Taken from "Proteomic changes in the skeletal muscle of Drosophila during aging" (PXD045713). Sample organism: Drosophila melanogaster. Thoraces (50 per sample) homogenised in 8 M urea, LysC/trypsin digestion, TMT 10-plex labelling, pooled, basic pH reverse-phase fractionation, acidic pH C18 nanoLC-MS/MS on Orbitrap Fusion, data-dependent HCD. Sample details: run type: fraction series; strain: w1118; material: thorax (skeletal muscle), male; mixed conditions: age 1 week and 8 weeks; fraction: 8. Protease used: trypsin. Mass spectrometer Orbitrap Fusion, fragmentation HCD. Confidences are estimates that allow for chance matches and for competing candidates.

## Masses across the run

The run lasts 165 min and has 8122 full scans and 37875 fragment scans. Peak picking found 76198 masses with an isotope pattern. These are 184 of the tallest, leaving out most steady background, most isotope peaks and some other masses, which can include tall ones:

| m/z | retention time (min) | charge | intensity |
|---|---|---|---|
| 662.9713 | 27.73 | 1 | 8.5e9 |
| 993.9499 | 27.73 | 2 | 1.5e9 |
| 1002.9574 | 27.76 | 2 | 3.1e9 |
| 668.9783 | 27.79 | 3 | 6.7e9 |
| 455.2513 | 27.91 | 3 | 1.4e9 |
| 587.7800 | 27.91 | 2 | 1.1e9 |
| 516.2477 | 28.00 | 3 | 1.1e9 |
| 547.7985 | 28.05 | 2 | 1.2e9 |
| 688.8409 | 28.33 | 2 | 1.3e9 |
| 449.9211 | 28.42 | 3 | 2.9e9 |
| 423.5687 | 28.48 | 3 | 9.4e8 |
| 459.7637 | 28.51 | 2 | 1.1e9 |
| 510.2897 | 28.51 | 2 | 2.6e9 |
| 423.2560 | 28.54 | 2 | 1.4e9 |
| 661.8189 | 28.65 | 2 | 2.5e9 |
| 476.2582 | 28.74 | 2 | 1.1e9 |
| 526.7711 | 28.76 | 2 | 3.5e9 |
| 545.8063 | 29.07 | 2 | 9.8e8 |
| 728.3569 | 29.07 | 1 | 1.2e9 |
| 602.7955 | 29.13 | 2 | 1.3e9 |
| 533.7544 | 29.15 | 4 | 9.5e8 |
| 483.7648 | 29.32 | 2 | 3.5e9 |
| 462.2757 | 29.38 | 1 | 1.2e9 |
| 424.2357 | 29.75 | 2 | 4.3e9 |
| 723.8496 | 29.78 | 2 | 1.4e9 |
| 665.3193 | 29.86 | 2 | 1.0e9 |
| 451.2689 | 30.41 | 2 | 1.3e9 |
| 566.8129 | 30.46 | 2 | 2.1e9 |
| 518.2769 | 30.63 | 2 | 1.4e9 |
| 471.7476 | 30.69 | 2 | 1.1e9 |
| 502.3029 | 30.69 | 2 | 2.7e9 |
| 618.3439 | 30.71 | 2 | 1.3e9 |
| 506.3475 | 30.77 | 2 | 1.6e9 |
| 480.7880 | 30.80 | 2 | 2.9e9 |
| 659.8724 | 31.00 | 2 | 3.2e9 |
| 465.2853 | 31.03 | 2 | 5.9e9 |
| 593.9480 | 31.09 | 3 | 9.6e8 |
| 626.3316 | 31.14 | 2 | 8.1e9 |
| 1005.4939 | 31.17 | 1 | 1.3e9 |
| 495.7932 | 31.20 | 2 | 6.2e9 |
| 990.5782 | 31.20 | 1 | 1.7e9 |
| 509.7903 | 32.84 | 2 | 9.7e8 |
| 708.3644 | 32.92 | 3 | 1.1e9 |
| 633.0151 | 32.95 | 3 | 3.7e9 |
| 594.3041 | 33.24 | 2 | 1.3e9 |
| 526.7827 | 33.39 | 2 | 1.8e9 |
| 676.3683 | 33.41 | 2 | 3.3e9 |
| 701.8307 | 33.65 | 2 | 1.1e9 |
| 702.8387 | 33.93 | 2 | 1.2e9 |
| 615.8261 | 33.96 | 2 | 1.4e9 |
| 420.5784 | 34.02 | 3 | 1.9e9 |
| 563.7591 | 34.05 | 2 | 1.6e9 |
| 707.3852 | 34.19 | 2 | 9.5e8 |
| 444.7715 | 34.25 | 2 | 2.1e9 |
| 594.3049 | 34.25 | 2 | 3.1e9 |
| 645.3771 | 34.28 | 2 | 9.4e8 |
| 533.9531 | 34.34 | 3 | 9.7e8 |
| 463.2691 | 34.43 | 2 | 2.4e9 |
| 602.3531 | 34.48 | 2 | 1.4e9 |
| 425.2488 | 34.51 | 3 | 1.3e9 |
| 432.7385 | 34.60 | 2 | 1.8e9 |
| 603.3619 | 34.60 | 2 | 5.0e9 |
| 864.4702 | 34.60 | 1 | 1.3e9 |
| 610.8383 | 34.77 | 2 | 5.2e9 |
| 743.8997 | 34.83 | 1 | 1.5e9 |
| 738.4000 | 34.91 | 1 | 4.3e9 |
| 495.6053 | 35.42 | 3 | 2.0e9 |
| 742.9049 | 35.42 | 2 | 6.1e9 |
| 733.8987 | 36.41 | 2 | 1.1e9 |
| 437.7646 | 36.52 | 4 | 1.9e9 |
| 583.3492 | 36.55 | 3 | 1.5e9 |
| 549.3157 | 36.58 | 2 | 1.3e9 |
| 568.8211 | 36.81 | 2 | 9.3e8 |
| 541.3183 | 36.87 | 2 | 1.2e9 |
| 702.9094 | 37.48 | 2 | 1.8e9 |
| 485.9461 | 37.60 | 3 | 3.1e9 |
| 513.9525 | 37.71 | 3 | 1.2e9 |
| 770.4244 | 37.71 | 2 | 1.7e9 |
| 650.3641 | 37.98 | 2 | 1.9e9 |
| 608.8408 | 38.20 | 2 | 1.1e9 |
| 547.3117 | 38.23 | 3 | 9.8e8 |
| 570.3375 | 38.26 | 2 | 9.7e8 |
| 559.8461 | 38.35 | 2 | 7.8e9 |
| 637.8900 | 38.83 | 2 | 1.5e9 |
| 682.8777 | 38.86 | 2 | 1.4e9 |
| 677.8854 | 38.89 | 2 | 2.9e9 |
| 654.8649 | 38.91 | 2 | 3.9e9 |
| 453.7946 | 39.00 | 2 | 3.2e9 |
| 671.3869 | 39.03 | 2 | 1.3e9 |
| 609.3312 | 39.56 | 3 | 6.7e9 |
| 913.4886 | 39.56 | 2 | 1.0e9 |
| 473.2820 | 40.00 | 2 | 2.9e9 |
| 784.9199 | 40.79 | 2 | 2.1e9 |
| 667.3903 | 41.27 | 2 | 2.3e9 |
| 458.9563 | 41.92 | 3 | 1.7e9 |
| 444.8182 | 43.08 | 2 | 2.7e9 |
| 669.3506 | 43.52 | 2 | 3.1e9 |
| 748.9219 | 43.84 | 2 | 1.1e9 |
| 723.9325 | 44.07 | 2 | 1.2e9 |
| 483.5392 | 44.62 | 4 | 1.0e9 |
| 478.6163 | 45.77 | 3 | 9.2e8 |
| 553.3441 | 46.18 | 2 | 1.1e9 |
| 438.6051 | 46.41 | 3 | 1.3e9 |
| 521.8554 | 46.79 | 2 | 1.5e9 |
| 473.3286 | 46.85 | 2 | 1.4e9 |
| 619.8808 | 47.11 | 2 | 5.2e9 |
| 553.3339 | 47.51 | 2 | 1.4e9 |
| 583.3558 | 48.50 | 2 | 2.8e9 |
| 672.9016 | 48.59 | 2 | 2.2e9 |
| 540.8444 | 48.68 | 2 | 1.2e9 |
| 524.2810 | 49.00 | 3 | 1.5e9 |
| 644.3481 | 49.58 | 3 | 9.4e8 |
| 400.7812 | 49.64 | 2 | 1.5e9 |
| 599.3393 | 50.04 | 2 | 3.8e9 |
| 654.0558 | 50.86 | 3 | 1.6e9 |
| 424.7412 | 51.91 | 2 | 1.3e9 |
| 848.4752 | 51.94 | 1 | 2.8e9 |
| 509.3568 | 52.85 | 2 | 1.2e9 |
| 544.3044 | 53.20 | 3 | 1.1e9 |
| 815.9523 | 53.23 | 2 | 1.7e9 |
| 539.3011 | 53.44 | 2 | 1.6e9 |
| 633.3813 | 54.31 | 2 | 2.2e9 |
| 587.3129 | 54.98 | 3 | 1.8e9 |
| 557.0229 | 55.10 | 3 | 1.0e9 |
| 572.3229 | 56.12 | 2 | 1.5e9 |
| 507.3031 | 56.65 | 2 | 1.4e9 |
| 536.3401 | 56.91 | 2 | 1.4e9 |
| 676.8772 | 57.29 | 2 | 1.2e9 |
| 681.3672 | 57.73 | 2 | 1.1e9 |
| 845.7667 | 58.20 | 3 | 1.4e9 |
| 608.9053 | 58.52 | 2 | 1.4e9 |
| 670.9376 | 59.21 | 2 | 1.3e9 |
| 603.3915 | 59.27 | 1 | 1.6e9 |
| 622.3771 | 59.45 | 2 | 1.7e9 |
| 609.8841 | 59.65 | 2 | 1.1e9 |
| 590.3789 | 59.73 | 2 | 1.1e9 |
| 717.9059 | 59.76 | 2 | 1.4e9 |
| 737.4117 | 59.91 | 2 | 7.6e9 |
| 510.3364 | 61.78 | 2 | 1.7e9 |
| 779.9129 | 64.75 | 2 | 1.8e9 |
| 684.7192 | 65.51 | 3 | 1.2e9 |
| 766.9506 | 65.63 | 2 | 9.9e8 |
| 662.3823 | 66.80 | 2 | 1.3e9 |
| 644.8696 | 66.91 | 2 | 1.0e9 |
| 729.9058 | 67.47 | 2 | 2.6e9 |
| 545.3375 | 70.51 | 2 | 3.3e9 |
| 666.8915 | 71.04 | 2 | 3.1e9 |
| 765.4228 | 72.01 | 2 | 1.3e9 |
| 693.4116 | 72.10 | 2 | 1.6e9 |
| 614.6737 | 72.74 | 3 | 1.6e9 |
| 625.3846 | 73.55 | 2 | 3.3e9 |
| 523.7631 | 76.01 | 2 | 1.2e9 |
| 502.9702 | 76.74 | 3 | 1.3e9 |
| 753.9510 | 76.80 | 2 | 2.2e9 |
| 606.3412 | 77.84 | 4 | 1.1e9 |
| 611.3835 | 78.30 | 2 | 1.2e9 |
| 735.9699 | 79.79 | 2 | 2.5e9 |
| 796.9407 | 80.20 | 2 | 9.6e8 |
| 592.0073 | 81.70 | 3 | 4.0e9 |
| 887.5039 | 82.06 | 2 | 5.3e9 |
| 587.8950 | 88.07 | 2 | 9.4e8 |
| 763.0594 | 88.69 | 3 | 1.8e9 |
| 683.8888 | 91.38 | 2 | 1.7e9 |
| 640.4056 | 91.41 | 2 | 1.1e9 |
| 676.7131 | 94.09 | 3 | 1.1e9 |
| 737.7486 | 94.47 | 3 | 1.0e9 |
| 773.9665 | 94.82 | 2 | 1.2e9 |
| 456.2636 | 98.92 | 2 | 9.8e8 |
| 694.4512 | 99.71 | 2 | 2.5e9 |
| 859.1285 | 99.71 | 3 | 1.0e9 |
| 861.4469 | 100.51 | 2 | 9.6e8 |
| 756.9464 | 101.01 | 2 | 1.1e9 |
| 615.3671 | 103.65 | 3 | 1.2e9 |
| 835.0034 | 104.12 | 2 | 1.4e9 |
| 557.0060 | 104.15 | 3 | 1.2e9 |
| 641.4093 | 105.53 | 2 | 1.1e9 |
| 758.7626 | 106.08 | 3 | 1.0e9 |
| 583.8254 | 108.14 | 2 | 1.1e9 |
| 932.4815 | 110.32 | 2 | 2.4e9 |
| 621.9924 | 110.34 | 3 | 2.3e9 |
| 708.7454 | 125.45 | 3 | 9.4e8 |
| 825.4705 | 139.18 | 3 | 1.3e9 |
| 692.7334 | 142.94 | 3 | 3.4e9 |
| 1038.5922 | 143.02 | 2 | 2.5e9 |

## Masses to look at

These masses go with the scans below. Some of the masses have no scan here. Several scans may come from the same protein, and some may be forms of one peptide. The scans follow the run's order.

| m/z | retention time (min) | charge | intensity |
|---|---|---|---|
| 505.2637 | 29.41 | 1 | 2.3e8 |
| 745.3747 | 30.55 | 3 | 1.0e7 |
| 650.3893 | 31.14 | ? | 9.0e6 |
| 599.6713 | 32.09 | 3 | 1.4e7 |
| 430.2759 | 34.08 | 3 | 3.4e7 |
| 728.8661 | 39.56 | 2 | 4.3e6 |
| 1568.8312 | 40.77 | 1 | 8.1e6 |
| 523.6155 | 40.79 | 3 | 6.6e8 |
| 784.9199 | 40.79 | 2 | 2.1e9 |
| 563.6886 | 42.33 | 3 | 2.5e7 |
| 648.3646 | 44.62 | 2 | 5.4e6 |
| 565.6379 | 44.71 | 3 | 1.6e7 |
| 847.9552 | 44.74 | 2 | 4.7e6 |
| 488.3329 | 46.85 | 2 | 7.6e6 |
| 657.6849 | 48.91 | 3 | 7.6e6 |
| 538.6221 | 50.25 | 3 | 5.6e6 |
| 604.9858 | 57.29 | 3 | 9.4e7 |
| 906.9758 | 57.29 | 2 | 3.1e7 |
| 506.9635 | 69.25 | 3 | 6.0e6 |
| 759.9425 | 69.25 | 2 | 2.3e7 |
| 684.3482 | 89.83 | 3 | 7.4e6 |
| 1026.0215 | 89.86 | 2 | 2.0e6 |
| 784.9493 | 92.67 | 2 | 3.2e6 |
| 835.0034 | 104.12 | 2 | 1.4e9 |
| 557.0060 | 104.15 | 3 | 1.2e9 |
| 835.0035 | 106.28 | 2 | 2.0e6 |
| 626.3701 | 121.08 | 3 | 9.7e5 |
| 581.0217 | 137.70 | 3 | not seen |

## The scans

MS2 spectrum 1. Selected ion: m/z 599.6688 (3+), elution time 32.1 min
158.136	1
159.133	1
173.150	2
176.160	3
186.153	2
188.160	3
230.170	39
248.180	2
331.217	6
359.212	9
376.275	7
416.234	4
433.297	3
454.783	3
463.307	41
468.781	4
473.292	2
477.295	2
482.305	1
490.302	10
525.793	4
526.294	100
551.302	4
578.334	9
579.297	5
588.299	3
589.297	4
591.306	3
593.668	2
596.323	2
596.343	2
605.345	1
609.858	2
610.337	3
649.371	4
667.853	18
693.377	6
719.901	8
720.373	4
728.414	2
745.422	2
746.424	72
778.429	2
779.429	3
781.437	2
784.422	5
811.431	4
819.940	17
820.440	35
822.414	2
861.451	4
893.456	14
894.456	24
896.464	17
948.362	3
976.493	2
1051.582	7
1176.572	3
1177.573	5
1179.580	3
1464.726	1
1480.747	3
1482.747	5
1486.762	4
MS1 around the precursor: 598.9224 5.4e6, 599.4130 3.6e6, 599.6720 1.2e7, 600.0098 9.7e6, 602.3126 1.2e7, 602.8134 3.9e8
Peptide: [+229.1629]-EGYK[+229.1629]DPADSK[+229.1629]
Confidence: 0.99
Lower-ranked matches: n/a
Protein: Zinc transporter ZIP13 homolog (Zip99C, Q9VAF0)
Matched peaks: 526.294 [b5^2], 746.424 [y5], 463.307 [y2], 230.170 [cleaved tag], 667.853 [b8^2], 359.212 [b1], 578.334 [y3], 719.901 [y9^2], 1051.582 [b5], 376.275 [y1], 693.377 [int GYK[+229.1629]D], 331.217 [a1], 579.297 [b3], 649.371 [y4], 861.451 [y6], 416.234 [b2], 551.302 [a3], 468.781 [b4^2], 610.337 [b7^2], 728.414 [y5-18], 473.292 [int K[+229.1629]D], 593.668 [precursor-18^3], 609.858 [y7^2]

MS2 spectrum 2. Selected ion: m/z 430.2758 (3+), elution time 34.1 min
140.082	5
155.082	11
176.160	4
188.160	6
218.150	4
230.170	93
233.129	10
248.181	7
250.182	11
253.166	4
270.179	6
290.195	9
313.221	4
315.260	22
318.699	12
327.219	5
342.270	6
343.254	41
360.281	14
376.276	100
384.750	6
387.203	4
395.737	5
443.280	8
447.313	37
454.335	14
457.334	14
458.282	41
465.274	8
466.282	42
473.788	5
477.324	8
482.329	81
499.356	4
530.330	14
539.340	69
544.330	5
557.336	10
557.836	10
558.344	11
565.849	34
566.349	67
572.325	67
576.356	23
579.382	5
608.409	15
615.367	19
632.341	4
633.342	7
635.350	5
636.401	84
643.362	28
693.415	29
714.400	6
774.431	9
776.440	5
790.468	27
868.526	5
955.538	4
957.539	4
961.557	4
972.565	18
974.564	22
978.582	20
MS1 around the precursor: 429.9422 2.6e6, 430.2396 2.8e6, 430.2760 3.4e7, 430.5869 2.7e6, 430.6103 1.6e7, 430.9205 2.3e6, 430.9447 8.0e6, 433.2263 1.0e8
Peptide: [+229.1629]-IRPGPYK[+229.1629]
Confidence: 0.99
Lower-ranked matches: n/a
Protein: Transmembrane 9 superfamily member (TM9SF2, Q9VIK1)
Matched peaks: 376.276 [y1], 230.170 [cleaved tag], 482.329 [b2-17], 539.340 [y2], 343.254 [b1], 693.415 [y4], 790.468 [y5], 315.260 [a1], 318.699 [y3^2], 250.182 [b2^2], 155.082 [int PG], 290.195 [b3-17^2], 465.274 [y6-17^2], 395.737 [y5^2], 327.219 [b4^2], 579.382 [b3-17], 473.788 [y6^2], 499.356 [b2]
Further peaks fit a co-eluting peptide: [+229.1629]-IDNAAEAK[+229.1629] [z=3] - 447.313 [y2], 458.282 [b2], 572.325 [b3], 576.356 [y3], 643.362 [b4], 714.400 [b5]

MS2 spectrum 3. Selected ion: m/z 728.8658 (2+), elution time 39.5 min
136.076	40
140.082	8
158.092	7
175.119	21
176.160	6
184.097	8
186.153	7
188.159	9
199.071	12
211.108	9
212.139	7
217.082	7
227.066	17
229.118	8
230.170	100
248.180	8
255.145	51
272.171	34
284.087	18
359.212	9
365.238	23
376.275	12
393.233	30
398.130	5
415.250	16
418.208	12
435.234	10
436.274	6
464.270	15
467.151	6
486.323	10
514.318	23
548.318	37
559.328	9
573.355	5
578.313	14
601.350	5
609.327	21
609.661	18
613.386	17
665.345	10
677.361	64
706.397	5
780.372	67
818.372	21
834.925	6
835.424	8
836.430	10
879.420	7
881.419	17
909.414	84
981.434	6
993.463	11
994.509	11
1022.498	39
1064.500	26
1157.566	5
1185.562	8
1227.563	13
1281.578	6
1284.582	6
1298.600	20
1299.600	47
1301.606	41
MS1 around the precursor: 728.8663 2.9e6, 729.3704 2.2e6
Peptide: [+229.1629]-YANSDELYPR
Confidence: 0.99
Lower-ranked matches: n/a
Protein: Glutathione S transferase E2 (GstE2, Q7JYZ9)
Matched peaks: 230.170 [cleaved tag], 909.414 [b6], 780.372 [b5], 677.361 [y5], 255.145 [y2-17], 136.076 [Imm-Y], 1022.498 [b7], 548.318 [y4], 272.171 [y2], 393.233 [b1], 1064.500 [y9], 365.238 [a1], 175.119 [y1], 881.419 [a6], 464.270 [b2], 578.313 [b3], 418.208 [y3-17], 994.509 [a7], 993.463 [y8], 665.345 [b4], 435.234 [y3], 1185.562 [b8], 158.092 [y1-17], 879.420 [y7], 436.274 [a2], 1157.566 [a8]

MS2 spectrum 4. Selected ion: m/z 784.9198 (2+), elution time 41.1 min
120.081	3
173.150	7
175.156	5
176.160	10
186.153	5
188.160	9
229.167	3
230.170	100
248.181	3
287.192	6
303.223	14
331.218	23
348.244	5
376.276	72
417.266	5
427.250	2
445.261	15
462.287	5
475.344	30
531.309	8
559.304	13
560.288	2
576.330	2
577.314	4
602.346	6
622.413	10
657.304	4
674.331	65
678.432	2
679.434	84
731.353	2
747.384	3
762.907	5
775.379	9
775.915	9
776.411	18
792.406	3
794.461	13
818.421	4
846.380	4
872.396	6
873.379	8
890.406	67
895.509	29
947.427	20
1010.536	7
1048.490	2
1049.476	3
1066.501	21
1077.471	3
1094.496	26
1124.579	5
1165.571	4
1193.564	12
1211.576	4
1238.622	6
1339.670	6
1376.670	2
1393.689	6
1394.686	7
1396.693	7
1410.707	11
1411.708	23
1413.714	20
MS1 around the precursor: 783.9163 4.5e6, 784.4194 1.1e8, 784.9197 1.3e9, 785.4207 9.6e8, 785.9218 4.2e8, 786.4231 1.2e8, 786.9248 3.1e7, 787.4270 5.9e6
Peptide: [+229.1629]-TNNDTDGFVK[+229.1629]
Confidence: 0.99
Lower-ranked matches: n/a
Protein: Dihydrolipoyl dehydrogenase (Dld, Q9VVL7)
Matched peaks: 230.170 [cleaved tag], 679.434 [y4], 376.276 [y1], 890.406 [b6], 674.331 [b4], 475.344 [y2], 895.509 [y6], 1094.496 [b8], 331.218 [b1], 1066.501 [a8], 947.427 [b7], 776.411 [precursor-17^2], 445.261 [b2], 303.223 [a1], 794.461 [y5], 559.304 [b3], 1193.564 [b9], 622.413 [y3], 775.915 [precursor-18^2], 775.379 [b5], 531.309 [a3], 873.379 [b6-17], 1010.536 [y7], 1238.622 [y9], 872.396 [b6-18], 1124.579 [y8], 417.266 [a2], 657.304 [b4-17], 1165.571 [a9], 1077.471 [b8-17], 120.081 [Imm-F], 747.384 [a5], 427.250 [b2-18]

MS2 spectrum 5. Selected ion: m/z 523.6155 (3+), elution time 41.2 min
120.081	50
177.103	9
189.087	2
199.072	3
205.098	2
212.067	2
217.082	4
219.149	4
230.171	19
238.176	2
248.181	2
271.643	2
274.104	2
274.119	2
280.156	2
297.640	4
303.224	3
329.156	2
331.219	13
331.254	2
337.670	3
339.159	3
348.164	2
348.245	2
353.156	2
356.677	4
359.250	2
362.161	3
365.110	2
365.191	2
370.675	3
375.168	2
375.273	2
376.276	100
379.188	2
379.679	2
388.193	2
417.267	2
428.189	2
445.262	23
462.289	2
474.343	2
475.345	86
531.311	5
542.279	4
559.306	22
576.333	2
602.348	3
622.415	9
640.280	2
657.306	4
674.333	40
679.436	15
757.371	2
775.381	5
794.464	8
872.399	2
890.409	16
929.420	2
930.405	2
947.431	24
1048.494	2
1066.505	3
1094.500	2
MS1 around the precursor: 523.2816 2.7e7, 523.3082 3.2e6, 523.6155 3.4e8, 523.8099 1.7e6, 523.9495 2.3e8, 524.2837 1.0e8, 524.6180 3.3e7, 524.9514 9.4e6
Same neutral mass as scan 4, in a different charge state and at about the same time. Shared peaks include that scan's b6, b7, b8, y1, y2, y3, y4 and y5.
Peptide: [+229.1629]-TNNDTDGFVK[+229.1629]
Confidence: 0.99
Lower-ranked matches: n/a
Protein: Dihydrolipoyl dehydrogenase (Dld, Q9VVL7)
Matched peaks: 376.276 [y1], 475.345 [y2], 120.081 [Imm-F], 674.333 [b4], 947.431 [b7], 445.262 [b2], 559.306 [b3], 230.171 [cleaved tag], 890.409 [b6], 679.436 [y4], 331.219 [b1], 177.103 [int GF-28], 622.415 [y3], 794.464 [y5], 531.311 [a3], 775.381 [b5], 217.082 [int DT], 542.279 [b3-17], 657.306 [b4-17], 1066.505 [a8], 199.072 [int DT-18], 303.224 [a1], 205.098 [int GF], 417.267 [a2], 274.104 [int TDG], 359.250 [y1-17], 929.420 [b7-18], 1094.500 [b8], 872.399 [b6-18], 757.371 [b5-18], 930.405 [b7-17], 189.087 [int DT-28], 238.176 [y2^2]

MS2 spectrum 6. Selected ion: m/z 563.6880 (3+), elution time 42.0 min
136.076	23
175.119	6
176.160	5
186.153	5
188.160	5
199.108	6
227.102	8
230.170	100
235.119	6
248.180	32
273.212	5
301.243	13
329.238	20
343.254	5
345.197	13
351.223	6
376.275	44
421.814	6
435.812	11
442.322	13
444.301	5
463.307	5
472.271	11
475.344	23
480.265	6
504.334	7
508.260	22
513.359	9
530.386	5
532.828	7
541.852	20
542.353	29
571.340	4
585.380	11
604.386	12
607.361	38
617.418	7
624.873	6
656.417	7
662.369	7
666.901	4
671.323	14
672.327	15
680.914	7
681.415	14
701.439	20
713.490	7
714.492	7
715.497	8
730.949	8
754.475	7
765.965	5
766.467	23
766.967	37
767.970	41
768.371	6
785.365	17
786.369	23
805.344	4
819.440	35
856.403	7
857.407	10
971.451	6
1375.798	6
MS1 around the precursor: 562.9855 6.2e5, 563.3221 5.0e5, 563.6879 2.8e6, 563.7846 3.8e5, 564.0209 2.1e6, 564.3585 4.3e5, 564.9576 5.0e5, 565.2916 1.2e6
Peptide: [+229.1629]-VLAK[+229.1629]PDGSSK[+229.1629]
Confidence: 0.99
Lower-ranked matches: n/a
Protein: Ankyrin 2, isoform U (Ank2, M9MRX4)
Matched peaks: 230.170 [cleaved tag], 376.275 [y1], 607.361 [y4], 819.440 [y6], 329.238 [b1], 541.852 [b6^2], 301.243 [a1], 442.322 [b2], 435.812 [b4^2], 513.359 [b3], 680.914 [y9^2], 463.307 [y2]

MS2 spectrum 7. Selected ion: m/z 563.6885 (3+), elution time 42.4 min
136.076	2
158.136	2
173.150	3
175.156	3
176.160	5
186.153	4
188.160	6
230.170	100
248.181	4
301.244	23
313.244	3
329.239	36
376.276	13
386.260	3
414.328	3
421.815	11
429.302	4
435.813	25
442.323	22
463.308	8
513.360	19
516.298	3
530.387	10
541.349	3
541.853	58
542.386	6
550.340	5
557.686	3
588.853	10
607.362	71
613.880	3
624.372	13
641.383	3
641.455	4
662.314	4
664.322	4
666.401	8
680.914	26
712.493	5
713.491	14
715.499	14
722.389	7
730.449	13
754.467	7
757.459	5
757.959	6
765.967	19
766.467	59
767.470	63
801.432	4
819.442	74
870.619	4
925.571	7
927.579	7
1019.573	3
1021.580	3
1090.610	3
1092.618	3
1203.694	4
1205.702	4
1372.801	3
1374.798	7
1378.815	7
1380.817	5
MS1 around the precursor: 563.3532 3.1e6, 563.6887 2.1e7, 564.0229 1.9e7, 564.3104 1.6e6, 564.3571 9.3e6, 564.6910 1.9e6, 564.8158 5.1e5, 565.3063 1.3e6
The same precursor as scan 6 and at about the same time. Recurring here: scan 6's b3, b4^2, b6^2, y1, y2, y4, y6 and y9^2.
Peptide: [+229.1629]-VLAK[+229.1629]PDGSSK[+229.1629]
Confidence: 0.99
Lower-ranked matches: n/a
Protein: Ankyrin 2, isoform U (Ank2, M9MRX4)
Matched peaks: 230.170 [cleaved tag], 819.442 [y6], 607.362 [y4], 541.853 [b6^2], 329.239 [b1], 680.914 [y9^2], 435.813 [b4^2], 301.244 [a1], 442.323 [b2], 513.360 [b3], 624.372 [y8^2], 376.276 [y1], 588.853 [y7^2], 463.308 [y2], 722.389 [y5], 542.386 [int LAK[+229.1629]], 550.340 [y3], 870.619 [b4], 429.302 [int AK[+229.1629]], 801.432 [y6-18], 641.383 [int AK[+229.1629]PD], 557.686 [precursor-18^3], 414.328 [a2], 613.880 [b8^2]

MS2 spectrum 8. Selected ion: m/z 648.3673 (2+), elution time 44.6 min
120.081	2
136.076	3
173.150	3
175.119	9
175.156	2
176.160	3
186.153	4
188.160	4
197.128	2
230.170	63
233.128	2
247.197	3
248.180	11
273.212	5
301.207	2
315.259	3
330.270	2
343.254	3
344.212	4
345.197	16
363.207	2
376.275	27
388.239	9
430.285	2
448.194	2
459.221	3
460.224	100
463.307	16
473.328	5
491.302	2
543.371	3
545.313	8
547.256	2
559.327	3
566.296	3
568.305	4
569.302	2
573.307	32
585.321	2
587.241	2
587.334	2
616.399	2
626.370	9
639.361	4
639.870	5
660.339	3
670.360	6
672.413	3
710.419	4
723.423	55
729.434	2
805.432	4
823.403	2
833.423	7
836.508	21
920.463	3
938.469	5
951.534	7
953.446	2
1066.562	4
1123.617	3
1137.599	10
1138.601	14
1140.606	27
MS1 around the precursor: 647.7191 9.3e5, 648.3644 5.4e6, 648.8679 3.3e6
Peptide: [+229.1629]-DDSLYPK[+229.1629]
Confidence: 0.98
Lower-ranked matches: n/a
Protein: Glutathione S transferase E11, isoform A (GstE11, Q7JVZ8)
Matched peaks: 460.224 [b2], 230.170 [cleaved tag], 376.275 [y1], 836.508 [y5], 345.197 [b1], 951.534 [y6], 473.328 [y2], 639.361 [precursor-18^2], 920.463 [b6], 136.076 [Imm-Y], 660.339 [b4], 823.403 [b5], 547.256 [b3]

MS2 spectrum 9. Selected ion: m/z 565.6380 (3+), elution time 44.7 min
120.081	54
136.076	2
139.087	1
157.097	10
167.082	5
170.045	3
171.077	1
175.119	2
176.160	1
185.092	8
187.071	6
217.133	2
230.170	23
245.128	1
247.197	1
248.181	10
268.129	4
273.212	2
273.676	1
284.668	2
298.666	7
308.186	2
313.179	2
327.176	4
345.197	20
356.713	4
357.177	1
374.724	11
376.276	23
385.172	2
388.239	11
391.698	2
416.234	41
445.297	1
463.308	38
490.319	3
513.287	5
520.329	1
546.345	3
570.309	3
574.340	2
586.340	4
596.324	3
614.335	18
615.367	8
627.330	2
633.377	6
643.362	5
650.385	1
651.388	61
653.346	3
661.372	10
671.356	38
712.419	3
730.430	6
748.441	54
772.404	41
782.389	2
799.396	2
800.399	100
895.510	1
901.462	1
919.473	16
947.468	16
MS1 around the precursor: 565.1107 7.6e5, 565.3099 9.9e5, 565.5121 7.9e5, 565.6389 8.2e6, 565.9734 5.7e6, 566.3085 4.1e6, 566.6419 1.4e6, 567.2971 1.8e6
Peptide: [+229.1629]-DAPTGEFPSTSK[+229.1629]
Confidence: 0.99
Lower-ranked matches: n/a
Protein: Piezo-type mechanosensitive ion channel component (Piezo, M9MSG8)
Matched peaks: 800.399 [b6], 651.388 [y4], 748.441 [y5], 120.081 [Imm-F], 416.234 [b2], 772.404 [a6], 671.356 [b5], 463.308 [y2], 230.170 [cleaved tag], 376.276 [y1], 345.197 [b1], 614.335 [b4], 947.468 [b7], 919.473 [a7], 388.239 [a2], 374.724 [y5^2], 157.097 [int PS-28], 185.092 [int PS], 187.071 [int GE], 633.377 [y4-18], 730.430 [y5-18], 643.362 [a5], 167.082 [int PS-18], 513.287 [b3], 586.340 [a4], 546.345 [y3-18], 653.346 [b5-18], 596.324 [b4-18], 385.172 [int PTGE], 782.389 [b6-18], 217.133 [int FP-28], 245.128 [int FP], 273.676 [y3-18^2], 445.297 [y2-18], 895.510 [y6]

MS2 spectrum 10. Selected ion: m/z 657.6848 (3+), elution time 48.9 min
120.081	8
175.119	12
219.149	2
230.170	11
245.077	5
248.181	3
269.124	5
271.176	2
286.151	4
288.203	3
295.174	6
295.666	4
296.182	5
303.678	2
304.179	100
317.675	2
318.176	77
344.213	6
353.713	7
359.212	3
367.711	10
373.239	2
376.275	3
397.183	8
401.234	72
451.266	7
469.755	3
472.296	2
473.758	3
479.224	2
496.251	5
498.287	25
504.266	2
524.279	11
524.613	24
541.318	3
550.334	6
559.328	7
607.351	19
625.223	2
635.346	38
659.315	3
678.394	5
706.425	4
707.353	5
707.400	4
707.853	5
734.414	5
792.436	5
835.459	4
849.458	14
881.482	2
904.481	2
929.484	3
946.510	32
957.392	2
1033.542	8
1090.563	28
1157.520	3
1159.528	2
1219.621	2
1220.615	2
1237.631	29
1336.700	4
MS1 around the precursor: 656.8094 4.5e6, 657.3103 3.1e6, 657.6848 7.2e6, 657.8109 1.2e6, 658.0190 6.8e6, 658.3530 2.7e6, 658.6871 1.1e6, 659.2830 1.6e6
Peptide: [+229.1629]-NGPHVFGSPGNQVYIR
Confidence: 0.99
Lower-ranked matches: n/a
Protein: Baramicin A1 (BaraA1, C0HLZ9)
Matched peaks: 318.176 [b4^2], 401.234 [b2], 635.346 [b4], 946.510 [y8], 1237.631 [y11], 1090.563 [y10], 498.287 [b3], 607.351 [a4], 849.458 [y7], 175.119 [y1], 230.170 [cleaved tag], 524.279 [y14^3], 367.711 [b5^2], 397.183 [int PGNQ], 120.081 [Imm-F], 1033.542 [y9], 451.266 [y3], 344.213 [b1], 550.334 [y4], 734.414 [b5], 269.124 [int PGN], 792.436 [y6], 496.251 [int PGNQV], 678.394 [y5], 1336.700 [y12], 929.484 [y8-17], 473.758 [y8^2], 659.315 [int PGNQVY], 288.203 [y2], 469.755 [b7^2], 373.239 [a2], 881.482 [b6], 504.266 [b8-18^2], 1220.615 [y11-17], 1219.621 [y11-18], 271.176 [y2-17]

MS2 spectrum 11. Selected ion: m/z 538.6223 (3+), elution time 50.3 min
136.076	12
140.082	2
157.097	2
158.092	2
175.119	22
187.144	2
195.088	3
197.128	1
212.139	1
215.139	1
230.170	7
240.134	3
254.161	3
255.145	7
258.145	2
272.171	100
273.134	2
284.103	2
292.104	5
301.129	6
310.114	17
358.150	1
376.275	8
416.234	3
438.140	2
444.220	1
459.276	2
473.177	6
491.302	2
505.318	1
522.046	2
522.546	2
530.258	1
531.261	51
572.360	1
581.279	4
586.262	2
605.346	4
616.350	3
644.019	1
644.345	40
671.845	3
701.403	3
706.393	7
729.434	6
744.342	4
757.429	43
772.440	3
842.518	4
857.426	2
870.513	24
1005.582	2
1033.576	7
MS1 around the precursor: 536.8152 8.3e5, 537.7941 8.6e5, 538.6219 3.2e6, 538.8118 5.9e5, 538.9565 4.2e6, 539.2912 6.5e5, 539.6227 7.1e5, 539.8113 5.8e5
Peptide: [+229.1629]-GEDILLYHGDPR
Confidence: 0.99
Lower-ranked matches: n/a
Protein: Ankyrin 2, isoform U (Ank2, M9MRX4)
Matched peaks: 272.171 [y2], 531.261 [b3], 757.429 [b5], 644.345 [b4], 870.513 [b6], 175.119 [y1], 310.114 [int HGD], 136.076 [Imm-Y], 255.145 [y2-17], 1033.576 [b7], 230.170 [cleaved tag], 473.177 [int YHGD], 729.434 [a5], 301.129 [int YH], 744.342 [y6], 581.279 [y5], 842.518 [a6], 195.088 [int HG], 254.161 [y2-18], 616.350 [a4], 671.845 [b10^2], 416.234 [b2], 158.092 [y1-17], 1005.582 [a7], 857.426 [y7], 273.134 [int YH-28], 358.150 [int YHG], 444.220 [y4]

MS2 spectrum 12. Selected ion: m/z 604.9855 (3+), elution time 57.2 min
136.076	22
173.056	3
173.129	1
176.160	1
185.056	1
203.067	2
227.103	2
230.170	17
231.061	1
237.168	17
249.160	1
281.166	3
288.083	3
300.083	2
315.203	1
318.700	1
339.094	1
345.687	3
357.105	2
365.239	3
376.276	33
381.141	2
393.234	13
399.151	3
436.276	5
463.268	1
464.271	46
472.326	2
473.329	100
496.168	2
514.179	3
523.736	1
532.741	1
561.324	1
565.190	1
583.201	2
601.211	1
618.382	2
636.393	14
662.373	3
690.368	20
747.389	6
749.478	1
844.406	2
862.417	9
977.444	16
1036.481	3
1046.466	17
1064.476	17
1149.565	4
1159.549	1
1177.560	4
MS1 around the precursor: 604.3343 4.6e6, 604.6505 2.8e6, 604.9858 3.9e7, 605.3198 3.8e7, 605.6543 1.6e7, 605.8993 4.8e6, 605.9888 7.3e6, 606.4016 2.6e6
Relative to scan 8, the neutral mass is about 517.21 Da heavier. Recurring here: scan 8's y1 and y2. Moved by the same mass: scan 8's b1 to 862.417 (b6 here), b2 to 977.444 (b7 here), b3 to 1064.476 (b8 here), b4 to 1177.560 (b9 here).
Peptide: [+229.1629]-YAPEGDDSLYPK[+229.1629]
Confidence: 0.99
Lower-ranked matches: n/a
Protein: Glutathione S transferase E11, isoform A (GstE11, Q7JVZ8)
Matched peaks: 473.329 [y2], 464.271 [b2], 376.276 [y1], 136.076 [Imm-Y], 690.368 [b4], 1046.466 [b8-18], 237.168 [y2^2], 230.170 [cleaved tag], 1064.476 [b8], 977.444 [b7], 636.393 [y3], 393.234 [b1], 862.417 [b6], 747.389 [b5], 436.276 [a2], 1149.565 [a9], 1177.560 [b9], 1036.481 [a8], 514.179 [int PEGDD], 399.151 [int PEGD], 288.083 [int GDD], 662.373 [a4], 365.239 [a1], 173.056 [int GD], 203.067 [int DS], 227.103 [int PE], 844.406 [b6-18], 618.382 [y3-18], 185.056 [int DS-18], 318.700 [y3^2], 561.324 [b3], 749.478 [y4], 231.061 [int DD], 601.211 [int PEGDDS], 1159.549 [b9-18]

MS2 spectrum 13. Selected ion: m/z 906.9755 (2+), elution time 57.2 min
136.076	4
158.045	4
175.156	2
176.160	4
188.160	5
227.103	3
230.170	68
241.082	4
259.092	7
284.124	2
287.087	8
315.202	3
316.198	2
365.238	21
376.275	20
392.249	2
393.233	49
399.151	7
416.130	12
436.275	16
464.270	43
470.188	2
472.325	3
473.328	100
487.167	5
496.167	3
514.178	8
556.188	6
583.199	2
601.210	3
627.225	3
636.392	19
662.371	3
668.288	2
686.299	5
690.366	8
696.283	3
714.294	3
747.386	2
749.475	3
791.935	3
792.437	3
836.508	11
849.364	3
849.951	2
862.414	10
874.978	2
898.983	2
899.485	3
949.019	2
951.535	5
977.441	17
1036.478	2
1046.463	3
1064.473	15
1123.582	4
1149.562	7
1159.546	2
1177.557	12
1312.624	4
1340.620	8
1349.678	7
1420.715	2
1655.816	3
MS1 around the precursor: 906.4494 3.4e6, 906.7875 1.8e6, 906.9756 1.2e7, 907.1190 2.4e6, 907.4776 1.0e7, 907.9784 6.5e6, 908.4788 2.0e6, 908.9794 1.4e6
The same neutral mass as scan 12, in a different charge state and at about the same time. Recurring here: that scan's b6, b7, b8, b9, y1, y2, y3 and y4.
Peptide: [+229.1629]-YAPEGDDSLYPK[+229.1629]
Confidence: 0.99
Lower-ranked matches: n/a
Protein: Glutathione S transferase E11, isoform A (GstE11, Q7JVZ8)
Matched peaks: 473.328 [y2], 230.170 [cleaved tag], 393.233 [b1], 464.270 [b2], 365.238 [a1], 376.275 [y1], 636.392 [y3], 977.441 [b7], 436.275 [a2], 1064.473 [b8], 1177.557 [b9], 836.508 [y5], 862.414 [b6], 690.366 [b4], 514.178 [int PEGDD], 1340.620 [b10], 1149.562 [a9], 399.151 [int PEGD], 1349.678 [y10], 951.535 [y6], 1312.624 [a10], 136.076 [Imm-Y], 1123.582 [y8], 1046.463 [b8-18], 749.475 [y4], 662.371 [a4], 601.210 [int PEGDDS], 227.103 [int PE], 1036.478 [a8], 1159.546 [b9-18], 747.386 [b5], 1420.715 [y11], 284.124 [int PEG]

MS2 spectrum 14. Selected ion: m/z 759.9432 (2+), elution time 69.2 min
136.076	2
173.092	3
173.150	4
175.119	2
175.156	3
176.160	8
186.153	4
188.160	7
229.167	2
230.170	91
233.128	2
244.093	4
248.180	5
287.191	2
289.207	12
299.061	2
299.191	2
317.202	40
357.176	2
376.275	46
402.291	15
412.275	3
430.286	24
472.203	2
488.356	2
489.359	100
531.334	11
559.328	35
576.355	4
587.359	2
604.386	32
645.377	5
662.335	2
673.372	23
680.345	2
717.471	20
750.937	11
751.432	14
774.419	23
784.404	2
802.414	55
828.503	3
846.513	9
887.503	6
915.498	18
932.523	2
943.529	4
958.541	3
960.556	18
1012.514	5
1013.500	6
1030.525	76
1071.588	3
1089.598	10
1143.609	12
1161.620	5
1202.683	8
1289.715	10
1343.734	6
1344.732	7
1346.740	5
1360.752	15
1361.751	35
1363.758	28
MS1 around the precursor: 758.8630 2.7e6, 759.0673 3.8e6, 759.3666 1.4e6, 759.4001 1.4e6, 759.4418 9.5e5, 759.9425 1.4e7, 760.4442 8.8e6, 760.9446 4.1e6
Peptide: [+229.1629]-SLENEIDLK[+229.1629]
Confidence: 0.99
Lower-ranked matches: n/a
Protein: Golgi SNAP receptor complex member 1 (Gos28, Q9VE50)
Matched peaks: 489.359 [y2], 230.170 [cleaved tag], 1030.525 [b7], 802.414 [b5], 376.275 [y1], 317.202 [b1], 559.328 [b3], 604.386 [y3], 430.286 [b2], 673.372 [b4], 774.419 [a5], 717.471 [y4], 915.498 [b6], 960.556 [y6], 402.291 [a2], 751.432 [precursor-17^2], 289.207 [a1], 1143.609 [b8], 531.334 [a3], 750.937 [precursor-18^2], 1089.598 [y7], 846.513 [y5], 1202.683 [y8], 1013.500 [b7-17], 887.503 [a6], 1012.514 [b7-18], 645.377 [a4], 244.093 [int EN], 943.529 [y6-17], 1071.588 [y7-18], 412.275 [b2-18], 828.503 [y5-18], 784.404 [b5-18], 357.176 [int LEN], 472.203 [int NEID], 587.359 [y3-17]

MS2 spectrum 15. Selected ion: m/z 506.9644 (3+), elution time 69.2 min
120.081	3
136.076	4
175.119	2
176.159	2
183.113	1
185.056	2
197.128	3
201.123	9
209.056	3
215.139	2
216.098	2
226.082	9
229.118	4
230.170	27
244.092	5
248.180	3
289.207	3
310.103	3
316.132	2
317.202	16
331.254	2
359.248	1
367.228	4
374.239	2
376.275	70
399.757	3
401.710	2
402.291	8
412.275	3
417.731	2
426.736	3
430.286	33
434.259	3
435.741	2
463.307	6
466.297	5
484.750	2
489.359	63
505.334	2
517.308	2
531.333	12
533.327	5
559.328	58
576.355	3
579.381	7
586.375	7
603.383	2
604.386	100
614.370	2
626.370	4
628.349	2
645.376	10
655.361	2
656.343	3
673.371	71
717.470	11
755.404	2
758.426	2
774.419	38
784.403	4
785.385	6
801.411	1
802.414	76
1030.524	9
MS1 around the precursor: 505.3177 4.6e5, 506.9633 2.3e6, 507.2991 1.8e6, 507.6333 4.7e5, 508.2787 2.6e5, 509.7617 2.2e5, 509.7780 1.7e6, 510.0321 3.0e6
The same neutral mass as scan 14, in a different charge state and at about the same time. The peaks in common include that scan's b3, b4, b5, b7, y1, y2, y3 and y4.
Peptide: [+229.1629]-SLENEIDLK[+229.1629]
Confidence: 0.99
Lower-ranked matches: n/a
Protein: Golgi SNAP receptor complex member 1 (Gos28, Q9VE50)
Matched peaks: 604.386 [y3], 802.414 [b5], 673.371 [b4], 376.275 [y1], 489.359 [y2], 559.328 [b3], 774.419 [a5], 430.286 [b2], 230.170 [cleaved tag], 317.202 [b1], 531.333 [a3], 717.470 [y4], 645.376 [a4], 226.082 [int EN-18], 201.123 [int ID-28], 1030.524 [b7], 402.291 [a2], 586.375 [y3-18], 785.385 [b5-17], 244.092 [int EN], 784.403 [b5-18], 229.118 [int ID], 656.343 [b4-17], 289.207 [a1], 412.275 [b2-18], 655.361 [b4-18], 216.098 [int EN-28], 359.248 [y1-17]

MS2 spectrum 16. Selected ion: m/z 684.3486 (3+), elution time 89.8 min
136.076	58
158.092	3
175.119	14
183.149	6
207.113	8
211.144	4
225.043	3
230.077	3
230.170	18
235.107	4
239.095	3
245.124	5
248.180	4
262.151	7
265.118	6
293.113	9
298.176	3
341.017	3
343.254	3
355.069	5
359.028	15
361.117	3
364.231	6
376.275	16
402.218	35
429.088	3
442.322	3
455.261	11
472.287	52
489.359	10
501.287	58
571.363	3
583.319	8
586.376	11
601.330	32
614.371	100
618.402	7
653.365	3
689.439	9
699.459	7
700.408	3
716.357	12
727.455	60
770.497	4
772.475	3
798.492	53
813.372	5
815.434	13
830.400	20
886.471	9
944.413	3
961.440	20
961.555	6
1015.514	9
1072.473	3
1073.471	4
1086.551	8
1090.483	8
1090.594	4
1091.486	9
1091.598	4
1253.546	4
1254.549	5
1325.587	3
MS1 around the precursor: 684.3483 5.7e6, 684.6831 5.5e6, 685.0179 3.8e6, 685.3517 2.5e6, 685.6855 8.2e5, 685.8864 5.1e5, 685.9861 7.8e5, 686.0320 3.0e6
Peptide: [+229.1629]-GDVILAYEMNDEPLSR
Confidence: 0.99
Lower-ranked matches: n/a
Protein: Sulfite oxidase, mitochondrial (shop, Q9VWP4)
Matched peaks: 614.371 [b4], 727.455 [b5], 136.076 [Imm-Y], 501.287 [b3], 798.492 [b6], 472.287 [y4], 402.218 [b2], 601.330 [y5], 830.400 [y7], 961.440 [y8], 230.170 [cleaved tag], 175.119 [y1], 716.357 [y6], 586.376 [a4], 455.261 [y4-17], 1091.486 [y9+i], 293.113 [int YE], 207.113 [int AY-28], 1090.483 [y9], 583.319 [y5-18], 262.151 [y2], 699.459 [a5], 961.555 [b7], 183.149 [int PL-28], 265.118 [int YE-28], 813.372 [y7-17], 1254.549 [y10+i], 245.124 [y2-17], 1253.546 [y10], 1091.598 [b8+i], 211.144 [int PL], 1090.594 [b8], 235.107 [int AY], 1073.471 [y9-18+i], 770.497 [a6], 944.413 [y8-17], 1072.473 [y9-18], 230.077 [int ND], 361.117 [int MND], 158.092 [y1-17], 298.176 [int PLS]

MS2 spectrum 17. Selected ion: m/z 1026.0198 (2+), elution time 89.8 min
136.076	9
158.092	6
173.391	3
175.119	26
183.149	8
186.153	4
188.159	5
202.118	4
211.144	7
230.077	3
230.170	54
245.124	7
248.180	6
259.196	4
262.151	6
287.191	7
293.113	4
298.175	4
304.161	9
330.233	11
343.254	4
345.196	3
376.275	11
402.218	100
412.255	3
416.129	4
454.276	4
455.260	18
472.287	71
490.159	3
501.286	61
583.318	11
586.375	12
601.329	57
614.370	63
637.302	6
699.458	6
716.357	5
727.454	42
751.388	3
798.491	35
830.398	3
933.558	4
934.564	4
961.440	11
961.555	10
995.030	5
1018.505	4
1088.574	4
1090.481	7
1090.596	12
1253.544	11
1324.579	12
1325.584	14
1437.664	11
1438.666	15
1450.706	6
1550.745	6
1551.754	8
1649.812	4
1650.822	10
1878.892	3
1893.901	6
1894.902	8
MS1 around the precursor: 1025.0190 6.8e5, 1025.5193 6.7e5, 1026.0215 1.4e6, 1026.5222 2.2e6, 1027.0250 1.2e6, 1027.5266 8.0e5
The same neutral mass as scan 16, in a different charge state and at about the same time. Recurring here: scan 16's y2, y4, y5, y6, y7, y8, y9 and y10.
Peptide: [+229.1629]-GDVILAYEMNDEPLSR
Confidence: 0.99
Lower-ranked matches: n/a
Protein: Sulfite oxidase, mitochondrial (shop, Q9VWP4)
Matched peaks: 402.218 [b2], 472.287 [y4], 614.370 [b4], 501.286 [b3], 601.329 [y5], 230.170 [cleaved tag], 727.454 [b5], 798.491 [b6], 175.119 [y1], 455.260 [y4-17], 1438.666 [y12+i], 1325.584 [y11+i], 1324.579 [y11], 1090.596 [b8], 586.375 [a4], 583.318 [y5-18], 961.440 [y8], 1437.664 [y12], 1253.544 [y10], 961.555 [b7], 136.076 [Imm-Y], 183.149 [int PL-28], 1551.754 [y13+i], 245.124 [y2-17], 211.144 [int PL], 1090.481 [y9], 287.191 [b1], 1450.706 [b11], 699.458 [a5], 262.151 [y2], 1550.745 [y13], 158.092 [y1-17], 716.357 [y6], 1649.812 [y14], 293.113 [int YE], 259.196 [a1], 454.276 [y4-18], 298.175 [int PLS], 934.564 [a7+i], 933.558 [a7], 230.077 [int ND], 490.159 [int EMND], 830.398 [y7]

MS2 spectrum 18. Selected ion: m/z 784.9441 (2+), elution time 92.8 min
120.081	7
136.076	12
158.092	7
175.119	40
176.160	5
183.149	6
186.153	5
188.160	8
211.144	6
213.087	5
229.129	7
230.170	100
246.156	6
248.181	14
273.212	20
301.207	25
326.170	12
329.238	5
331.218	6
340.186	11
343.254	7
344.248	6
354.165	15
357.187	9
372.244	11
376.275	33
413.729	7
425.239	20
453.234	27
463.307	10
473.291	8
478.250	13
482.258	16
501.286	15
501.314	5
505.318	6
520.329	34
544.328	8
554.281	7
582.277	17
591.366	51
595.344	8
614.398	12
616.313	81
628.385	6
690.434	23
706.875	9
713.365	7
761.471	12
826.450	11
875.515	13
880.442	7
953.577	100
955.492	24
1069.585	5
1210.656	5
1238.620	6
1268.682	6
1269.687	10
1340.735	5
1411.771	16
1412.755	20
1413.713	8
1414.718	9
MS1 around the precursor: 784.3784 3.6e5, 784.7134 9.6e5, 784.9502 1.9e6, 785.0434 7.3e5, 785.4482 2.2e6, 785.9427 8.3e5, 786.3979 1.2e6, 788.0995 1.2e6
Peptide: [+229.1629]-AAEDPLELAAIAR
Confidence: 0.99
Lower-ranked matches: n/a
Protein: MIP13959p (CG15046-RA, D0IQK9)
Matched peaks: 953.577 [y9], 230.170 [cleaved tag], 616.313 [b4], 175.119 [y1], 301.207 [b1], 955.492 [b7], 273.212 [a1], 501.286 [b3], 614.398 [y6], 326.170 [int DPL], 372.244 [b2], 340.186 [int PLE], 826.450 [b6], 1269.687 [y12+i], 595.344 [int PLELAA], 473.291 [a3], 229.129 [y2-17], 713.365 [b5], 158.092 [y1-17], 1268.682 [y12], 246.156 [y2], 344.248 [a2], 1210.656 [b10], 501.314 [y5]

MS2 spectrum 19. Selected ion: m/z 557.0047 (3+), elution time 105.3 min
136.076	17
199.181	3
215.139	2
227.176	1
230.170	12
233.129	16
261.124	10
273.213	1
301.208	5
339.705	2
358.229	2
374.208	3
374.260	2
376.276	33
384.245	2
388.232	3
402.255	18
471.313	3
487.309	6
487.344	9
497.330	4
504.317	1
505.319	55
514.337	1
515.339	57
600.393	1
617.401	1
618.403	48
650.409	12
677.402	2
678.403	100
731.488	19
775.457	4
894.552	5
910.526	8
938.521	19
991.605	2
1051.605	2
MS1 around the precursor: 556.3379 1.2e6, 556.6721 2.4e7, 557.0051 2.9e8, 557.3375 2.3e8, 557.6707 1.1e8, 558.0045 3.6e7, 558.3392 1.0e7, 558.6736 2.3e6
Peptide: [+229.1629]-ATLYPYLLEK[+229.1629]
Confidence: 0.99
Lower-ranked matches: n/a
Protein: Cytochrome c oxidase subunit 5A, mitochondrial (COX5A, Q94514)
Matched peaks: 678.403 [b4], 515.339 [b3], 505.319 [y2], 618.403 [y3], 376.276 [y1], 731.488 [y4], 938.521 [b6], 402.255 [b2], 136.076 [Imm-Y], 233.129 [int YP-28], 230.170 [cleaved tag], 650.409 [a4], 261.124 [int YP], 487.344 [a3], 910.526 [a6], 487.309 [y2-18], 301.208 [b1], 894.552 [y5], 497.330 [b3-18], 775.457 [b5], 199.181 [int LL-28], 374.208 [int LYP], 1051.605 [b7], 215.139 [int TL], 374.260 [a2], 991.605 [y6], 384.245 [b2-18], 273.213 [a1], 227.176 [int LL], 600.393 [y3-18]

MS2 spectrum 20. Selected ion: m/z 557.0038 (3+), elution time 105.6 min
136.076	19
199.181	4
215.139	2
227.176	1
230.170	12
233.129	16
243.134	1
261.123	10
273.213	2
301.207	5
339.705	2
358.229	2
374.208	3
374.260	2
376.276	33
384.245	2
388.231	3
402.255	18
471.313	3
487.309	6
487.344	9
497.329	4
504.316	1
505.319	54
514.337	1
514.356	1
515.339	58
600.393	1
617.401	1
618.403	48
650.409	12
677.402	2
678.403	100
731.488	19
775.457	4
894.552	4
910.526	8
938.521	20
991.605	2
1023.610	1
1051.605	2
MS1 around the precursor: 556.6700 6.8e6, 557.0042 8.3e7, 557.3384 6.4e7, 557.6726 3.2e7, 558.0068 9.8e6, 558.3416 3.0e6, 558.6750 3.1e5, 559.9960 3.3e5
Same precursor as scan 19 and at about the same time. Recurring here: scan 19's b6, b7, y1, y2, y3, y4, y5 and y6.
Peptide: [+229.1629]-ATLYPYLLEK[+229.1629]
Confidence: 0.99
Lower-ranked matches: n/a
Protein: Cytochrome c oxidase subunit 5A, mitochondrial (COX5A, Q94514)
Matched peaks: 678.403 [b4], 515.339 [b3], 505.319 [y2], 618.403 [y3], 376.276 [y1], 938.521 [b6], 731.488 [y4], 136.076 [Imm-Y], 402.255 [b2], 233.129 [int YP-28], 230.170 [cleaved tag], 650.409 [a4], 261.123 [int YP], 487.344 [a3], 910.526 [a6], 487.309 [y2-18], 301.207 [b1], 894.552 [y5], 775.457 [b5], 497.329 [b3-18], 199.181 [int LL-28], 374.208 [int LYP], 1051.605 [b7], 215.139 [int TL], 374.260 [a2], 991.605 [y6], 273.213 [a1], 384.245 [b2-18], 600.393 [y3-18], 227.176 [int LL], 243.134 [int LE], 1023.610 [a7]

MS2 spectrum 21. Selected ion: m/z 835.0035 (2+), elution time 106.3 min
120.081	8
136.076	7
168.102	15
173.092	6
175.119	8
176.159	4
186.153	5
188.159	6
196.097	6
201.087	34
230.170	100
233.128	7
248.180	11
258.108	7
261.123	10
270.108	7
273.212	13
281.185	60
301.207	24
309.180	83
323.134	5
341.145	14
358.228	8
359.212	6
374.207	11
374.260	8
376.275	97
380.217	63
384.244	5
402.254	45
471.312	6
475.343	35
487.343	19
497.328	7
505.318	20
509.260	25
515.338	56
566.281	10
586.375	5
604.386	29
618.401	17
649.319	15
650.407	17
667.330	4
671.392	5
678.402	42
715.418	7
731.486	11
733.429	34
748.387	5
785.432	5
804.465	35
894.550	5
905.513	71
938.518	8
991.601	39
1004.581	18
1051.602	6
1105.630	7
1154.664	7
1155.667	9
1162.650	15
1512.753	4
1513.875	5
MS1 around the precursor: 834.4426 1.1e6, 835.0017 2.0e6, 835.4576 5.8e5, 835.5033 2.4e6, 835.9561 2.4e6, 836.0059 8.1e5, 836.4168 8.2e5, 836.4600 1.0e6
Same neutral mass as scan 19, in a different charge state. Recurring here: scan 19's b6, b7, y1, y2, y3, y4, y5 and y6.
Peptide: [+229.1629]-ATLYPYLLEK[+229.1629]
Confidence: 0.99
Lower-ranked matches: n/a
Protein: Cytochrome c oxidase subunit 5A, mitochondrial (COX5A, Q94514)
Matched peaks: 230.170 [cleaved tag], 376.275 [y1], 515.338 [b3], 402.254 [b2], 678.402 [b4], 991.601 [y6], 301.207 [b1], 505.318 [y2], 487.343 [a3], 618.401 [y3], 650.407 [a4], 273.212 [a1], 731.486 [y4], 374.207 [int LYP], 1155.667 [y7+i], 938.518 [b6], 374.260 [a2], 136.076 [Imm-Y], 1154.664 [y7], 497.328 [b3-18], 1051.602 [b7], 894.550 [y5], 384.244 [b2-18]

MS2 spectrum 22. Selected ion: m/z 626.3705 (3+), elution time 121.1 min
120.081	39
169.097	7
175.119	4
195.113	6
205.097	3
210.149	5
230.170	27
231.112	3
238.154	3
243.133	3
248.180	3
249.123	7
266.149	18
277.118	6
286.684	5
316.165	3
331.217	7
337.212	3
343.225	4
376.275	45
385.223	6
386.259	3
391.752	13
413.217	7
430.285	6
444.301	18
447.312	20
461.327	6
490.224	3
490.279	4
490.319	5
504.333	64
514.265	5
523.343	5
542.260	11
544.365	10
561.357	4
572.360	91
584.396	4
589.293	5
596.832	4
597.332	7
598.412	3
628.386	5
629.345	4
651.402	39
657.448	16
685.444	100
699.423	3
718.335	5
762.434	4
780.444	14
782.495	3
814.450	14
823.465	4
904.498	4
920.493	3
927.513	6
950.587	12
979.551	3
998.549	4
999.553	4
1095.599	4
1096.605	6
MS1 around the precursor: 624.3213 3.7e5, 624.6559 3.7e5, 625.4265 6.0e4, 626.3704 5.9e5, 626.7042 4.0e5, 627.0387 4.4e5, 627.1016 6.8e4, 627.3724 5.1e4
Peptide: [+229.1629]-TLQLPPAFEFGAK[+229.1629]
Confidence: 0.99
Lower-ranked matches: n/a
Protein: Uncharacterized protein, isoform C (Dmel\CG15160, X2JAA3)
Matched peaks: 685.444 [b4], 572.360 [b3], 504.333 [y3], 376.275 [y1], 651.402 [y4], 120.081 [Imm-F], 230.170 [cleaved tag], 447.312 [y2], 444.301 [b2], 266.149 [int PPA], 657.448 [a4], 780.444 [y5], 950.587 [b7], 542.260 [int PPAFE], 544.365 [a3], 331.217 [b1], 413.217 [int PPAF], 169.097 [int PA], 249.123 [int FE-28], 927.513 [y6], 195.113 [int PP], 277.118 [int FE], 430.285 [y2-17], 1095.599 [y8], 999.553 [y7+i], 762.434 [y5-18], 998.549 [y7], 596.832 [y9^2], 782.495 [b5], 316.165 [int PAF], 205.097 [int FG]

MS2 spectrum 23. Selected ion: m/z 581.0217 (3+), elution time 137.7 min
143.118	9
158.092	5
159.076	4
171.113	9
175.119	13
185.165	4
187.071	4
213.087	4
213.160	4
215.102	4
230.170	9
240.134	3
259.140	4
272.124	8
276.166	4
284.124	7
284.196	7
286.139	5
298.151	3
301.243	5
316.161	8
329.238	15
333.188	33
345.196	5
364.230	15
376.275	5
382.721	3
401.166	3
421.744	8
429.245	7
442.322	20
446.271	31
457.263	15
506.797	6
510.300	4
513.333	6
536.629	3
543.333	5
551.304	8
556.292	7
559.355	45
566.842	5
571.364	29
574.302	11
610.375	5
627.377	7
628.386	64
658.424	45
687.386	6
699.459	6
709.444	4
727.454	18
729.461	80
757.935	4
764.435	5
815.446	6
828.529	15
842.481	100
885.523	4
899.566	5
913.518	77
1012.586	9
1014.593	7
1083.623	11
Peptide: [+229.1629]-VIEGVDAVAVILGTR
Confidence: 0.99
Lower-ranked matches: n/a
Protein: RH49505p (CG9471, Q8SWZ8)
Matched peaks: 842.481 [b6], 729.461 [y7], 913.518 [b7], 628.386 [b4], 658.424 [y6], 559.355 [y5], 333.188 [y3], 446.271 [y4], 571.364 [b3], 442.322 [b2], 727.454 [b5], 828.529 [y8], 329.238 [b1], 175.119 [y1], 1083.623 [b9], 143.118 [int AV-28], 171.113 [int AV], 230.170 [cleaved tag], 1012.586 [b8], 316.161 [y3-17], 272.124 [int GVD], 284.196 [int AVI], 1014.593 [y10], 429.245 [y4-17], 699.459 [a5], 158.092 [y1-17], 301.243 [a1], 610.375 [b4-18], 899.566 [y9], 286.139 [int EGV], 185.165 [int VI-28], 709.444 [b5-18], 215.102 [int VD], 159.076 [int GT], 259.140 [y2-17], 187.071 [int EG], 276.166 [y2], 885.523 [a7], 213.160 [int VI], 401.166 [int EGVD]

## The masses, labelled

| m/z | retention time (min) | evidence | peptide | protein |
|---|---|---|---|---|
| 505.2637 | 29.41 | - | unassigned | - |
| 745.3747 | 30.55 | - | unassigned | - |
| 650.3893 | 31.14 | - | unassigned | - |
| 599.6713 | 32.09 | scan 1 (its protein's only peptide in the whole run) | [+229.1629]-EGYK[+229.1629]DPADSK[+229.1629] | Zip99C (rests on one peptide) |
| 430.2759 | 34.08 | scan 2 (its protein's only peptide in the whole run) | [+229.1629]-IRPGPYK[+229.1629] | TM9SF2 (rests on one peptide) |
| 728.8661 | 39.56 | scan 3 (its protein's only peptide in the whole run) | [+229.1629]-YANSDELYPR | GstE2 (rests on one peptide) |
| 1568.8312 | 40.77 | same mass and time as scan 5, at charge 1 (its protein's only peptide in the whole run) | [+229.1629]-TNNDTDGFVK[+229.1629] | Dld (rests on one peptide) |
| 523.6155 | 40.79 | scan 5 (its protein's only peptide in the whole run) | [+229.1629]-TNNDTDGFVK[+229.1629] | Dld (rests on one peptide) |
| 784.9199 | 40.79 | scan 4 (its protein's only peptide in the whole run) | [+229.1629]-TNNDTDGFVK[+229.1629] | Dld (rests on one peptide) |
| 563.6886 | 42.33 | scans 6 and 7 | [+229.1629]-VLAK[+229.1629]PDGSSK[+229.1629] | Ank2 |
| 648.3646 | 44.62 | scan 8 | [+229.1629]-DDSLYPK[+229.1629] | GstE11 |
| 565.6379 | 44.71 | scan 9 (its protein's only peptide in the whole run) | [+229.1629]-DAPTGEFPSTSK[+229.1629] | Piezo (rests on one peptide) |
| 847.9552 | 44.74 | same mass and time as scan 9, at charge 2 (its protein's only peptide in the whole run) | [+229.1629]-DAPTGEFPSTSK[+229.1629] | Piezo (rests on one peptide) |
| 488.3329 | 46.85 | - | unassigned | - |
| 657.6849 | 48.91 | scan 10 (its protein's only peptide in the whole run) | [+229.1629]-NGPHVFGSPGNQVYIR | BaraA1 (rests on one peptide) |
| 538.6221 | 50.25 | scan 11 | [+229.1629]-GEDILLYHGDPR | Ank2 |
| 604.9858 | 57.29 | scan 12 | [+229.1629]-YAPEGDDSLYPK[+229.1629] | GstE11 |
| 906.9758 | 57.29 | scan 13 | [+229.1629]-YAPEGDDSLYPK[+229.1629] | GstE11 |
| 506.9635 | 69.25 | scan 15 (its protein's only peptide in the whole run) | [+229.1629]-SLENEIDLK[+229.1629] | Gos28 (rests on one peptide) |
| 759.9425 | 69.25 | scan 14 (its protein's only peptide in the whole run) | [+229.1629]-SLENEIDLK[+229.1629] | Gos28 (rests on one peptide) |
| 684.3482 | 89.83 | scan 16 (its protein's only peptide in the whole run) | [+229.1629]-GDVILAYEMNDEPLSR | shop (rests on one peptide) |
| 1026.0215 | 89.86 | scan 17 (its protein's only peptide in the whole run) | [+229.1629]-GDVILAYEMNDEPLSR | shop (rests on one peptide) |
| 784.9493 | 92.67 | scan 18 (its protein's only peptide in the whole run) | [+229.1629]-AAEDPLELAAIAR | MIP13959p (D0IQK9) (rests on one peptide) |
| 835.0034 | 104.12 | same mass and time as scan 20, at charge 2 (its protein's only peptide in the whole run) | [+229.1629]-ATLYPYLLEK[+229.1629] | COX5A (rests on one peptide) |
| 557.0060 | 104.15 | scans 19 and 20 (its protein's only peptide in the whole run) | [+229.1629]-ATLYPYLLEK[+229.1629] | COX5A (rests on one peptide) |
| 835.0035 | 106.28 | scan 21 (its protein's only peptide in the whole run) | [+229.1629]-ATLYPYLLEK[+229.1629] | COX5A (rests on one peptide) |
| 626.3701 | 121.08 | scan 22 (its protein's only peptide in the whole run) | [+229.1629]-TLQLPPAFEFGAK[+229.1629] | Uncharacterized protein, isoform C (X2JAA3) (rests on one peptide) |
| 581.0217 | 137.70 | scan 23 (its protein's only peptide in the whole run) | [+229.1629]-VIEGVDAVAVILGTR | RH49505p (Q8SWZ8) (rests on one peptide) |

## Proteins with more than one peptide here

- Scans 6, 7 and 11: 2 peptides of Ankyrin 2, isoform U (Ank2, M9MRX4). These scans cover residues 3652-3661 and 12691-12702 of its 13559 residues.
- Scans 8, 12 and 13: 2 peptides of Glutathione S transferase E11, isoform A (GstE11, Q7JVZ8). These scans cover residues 80-91 of its 225 residues.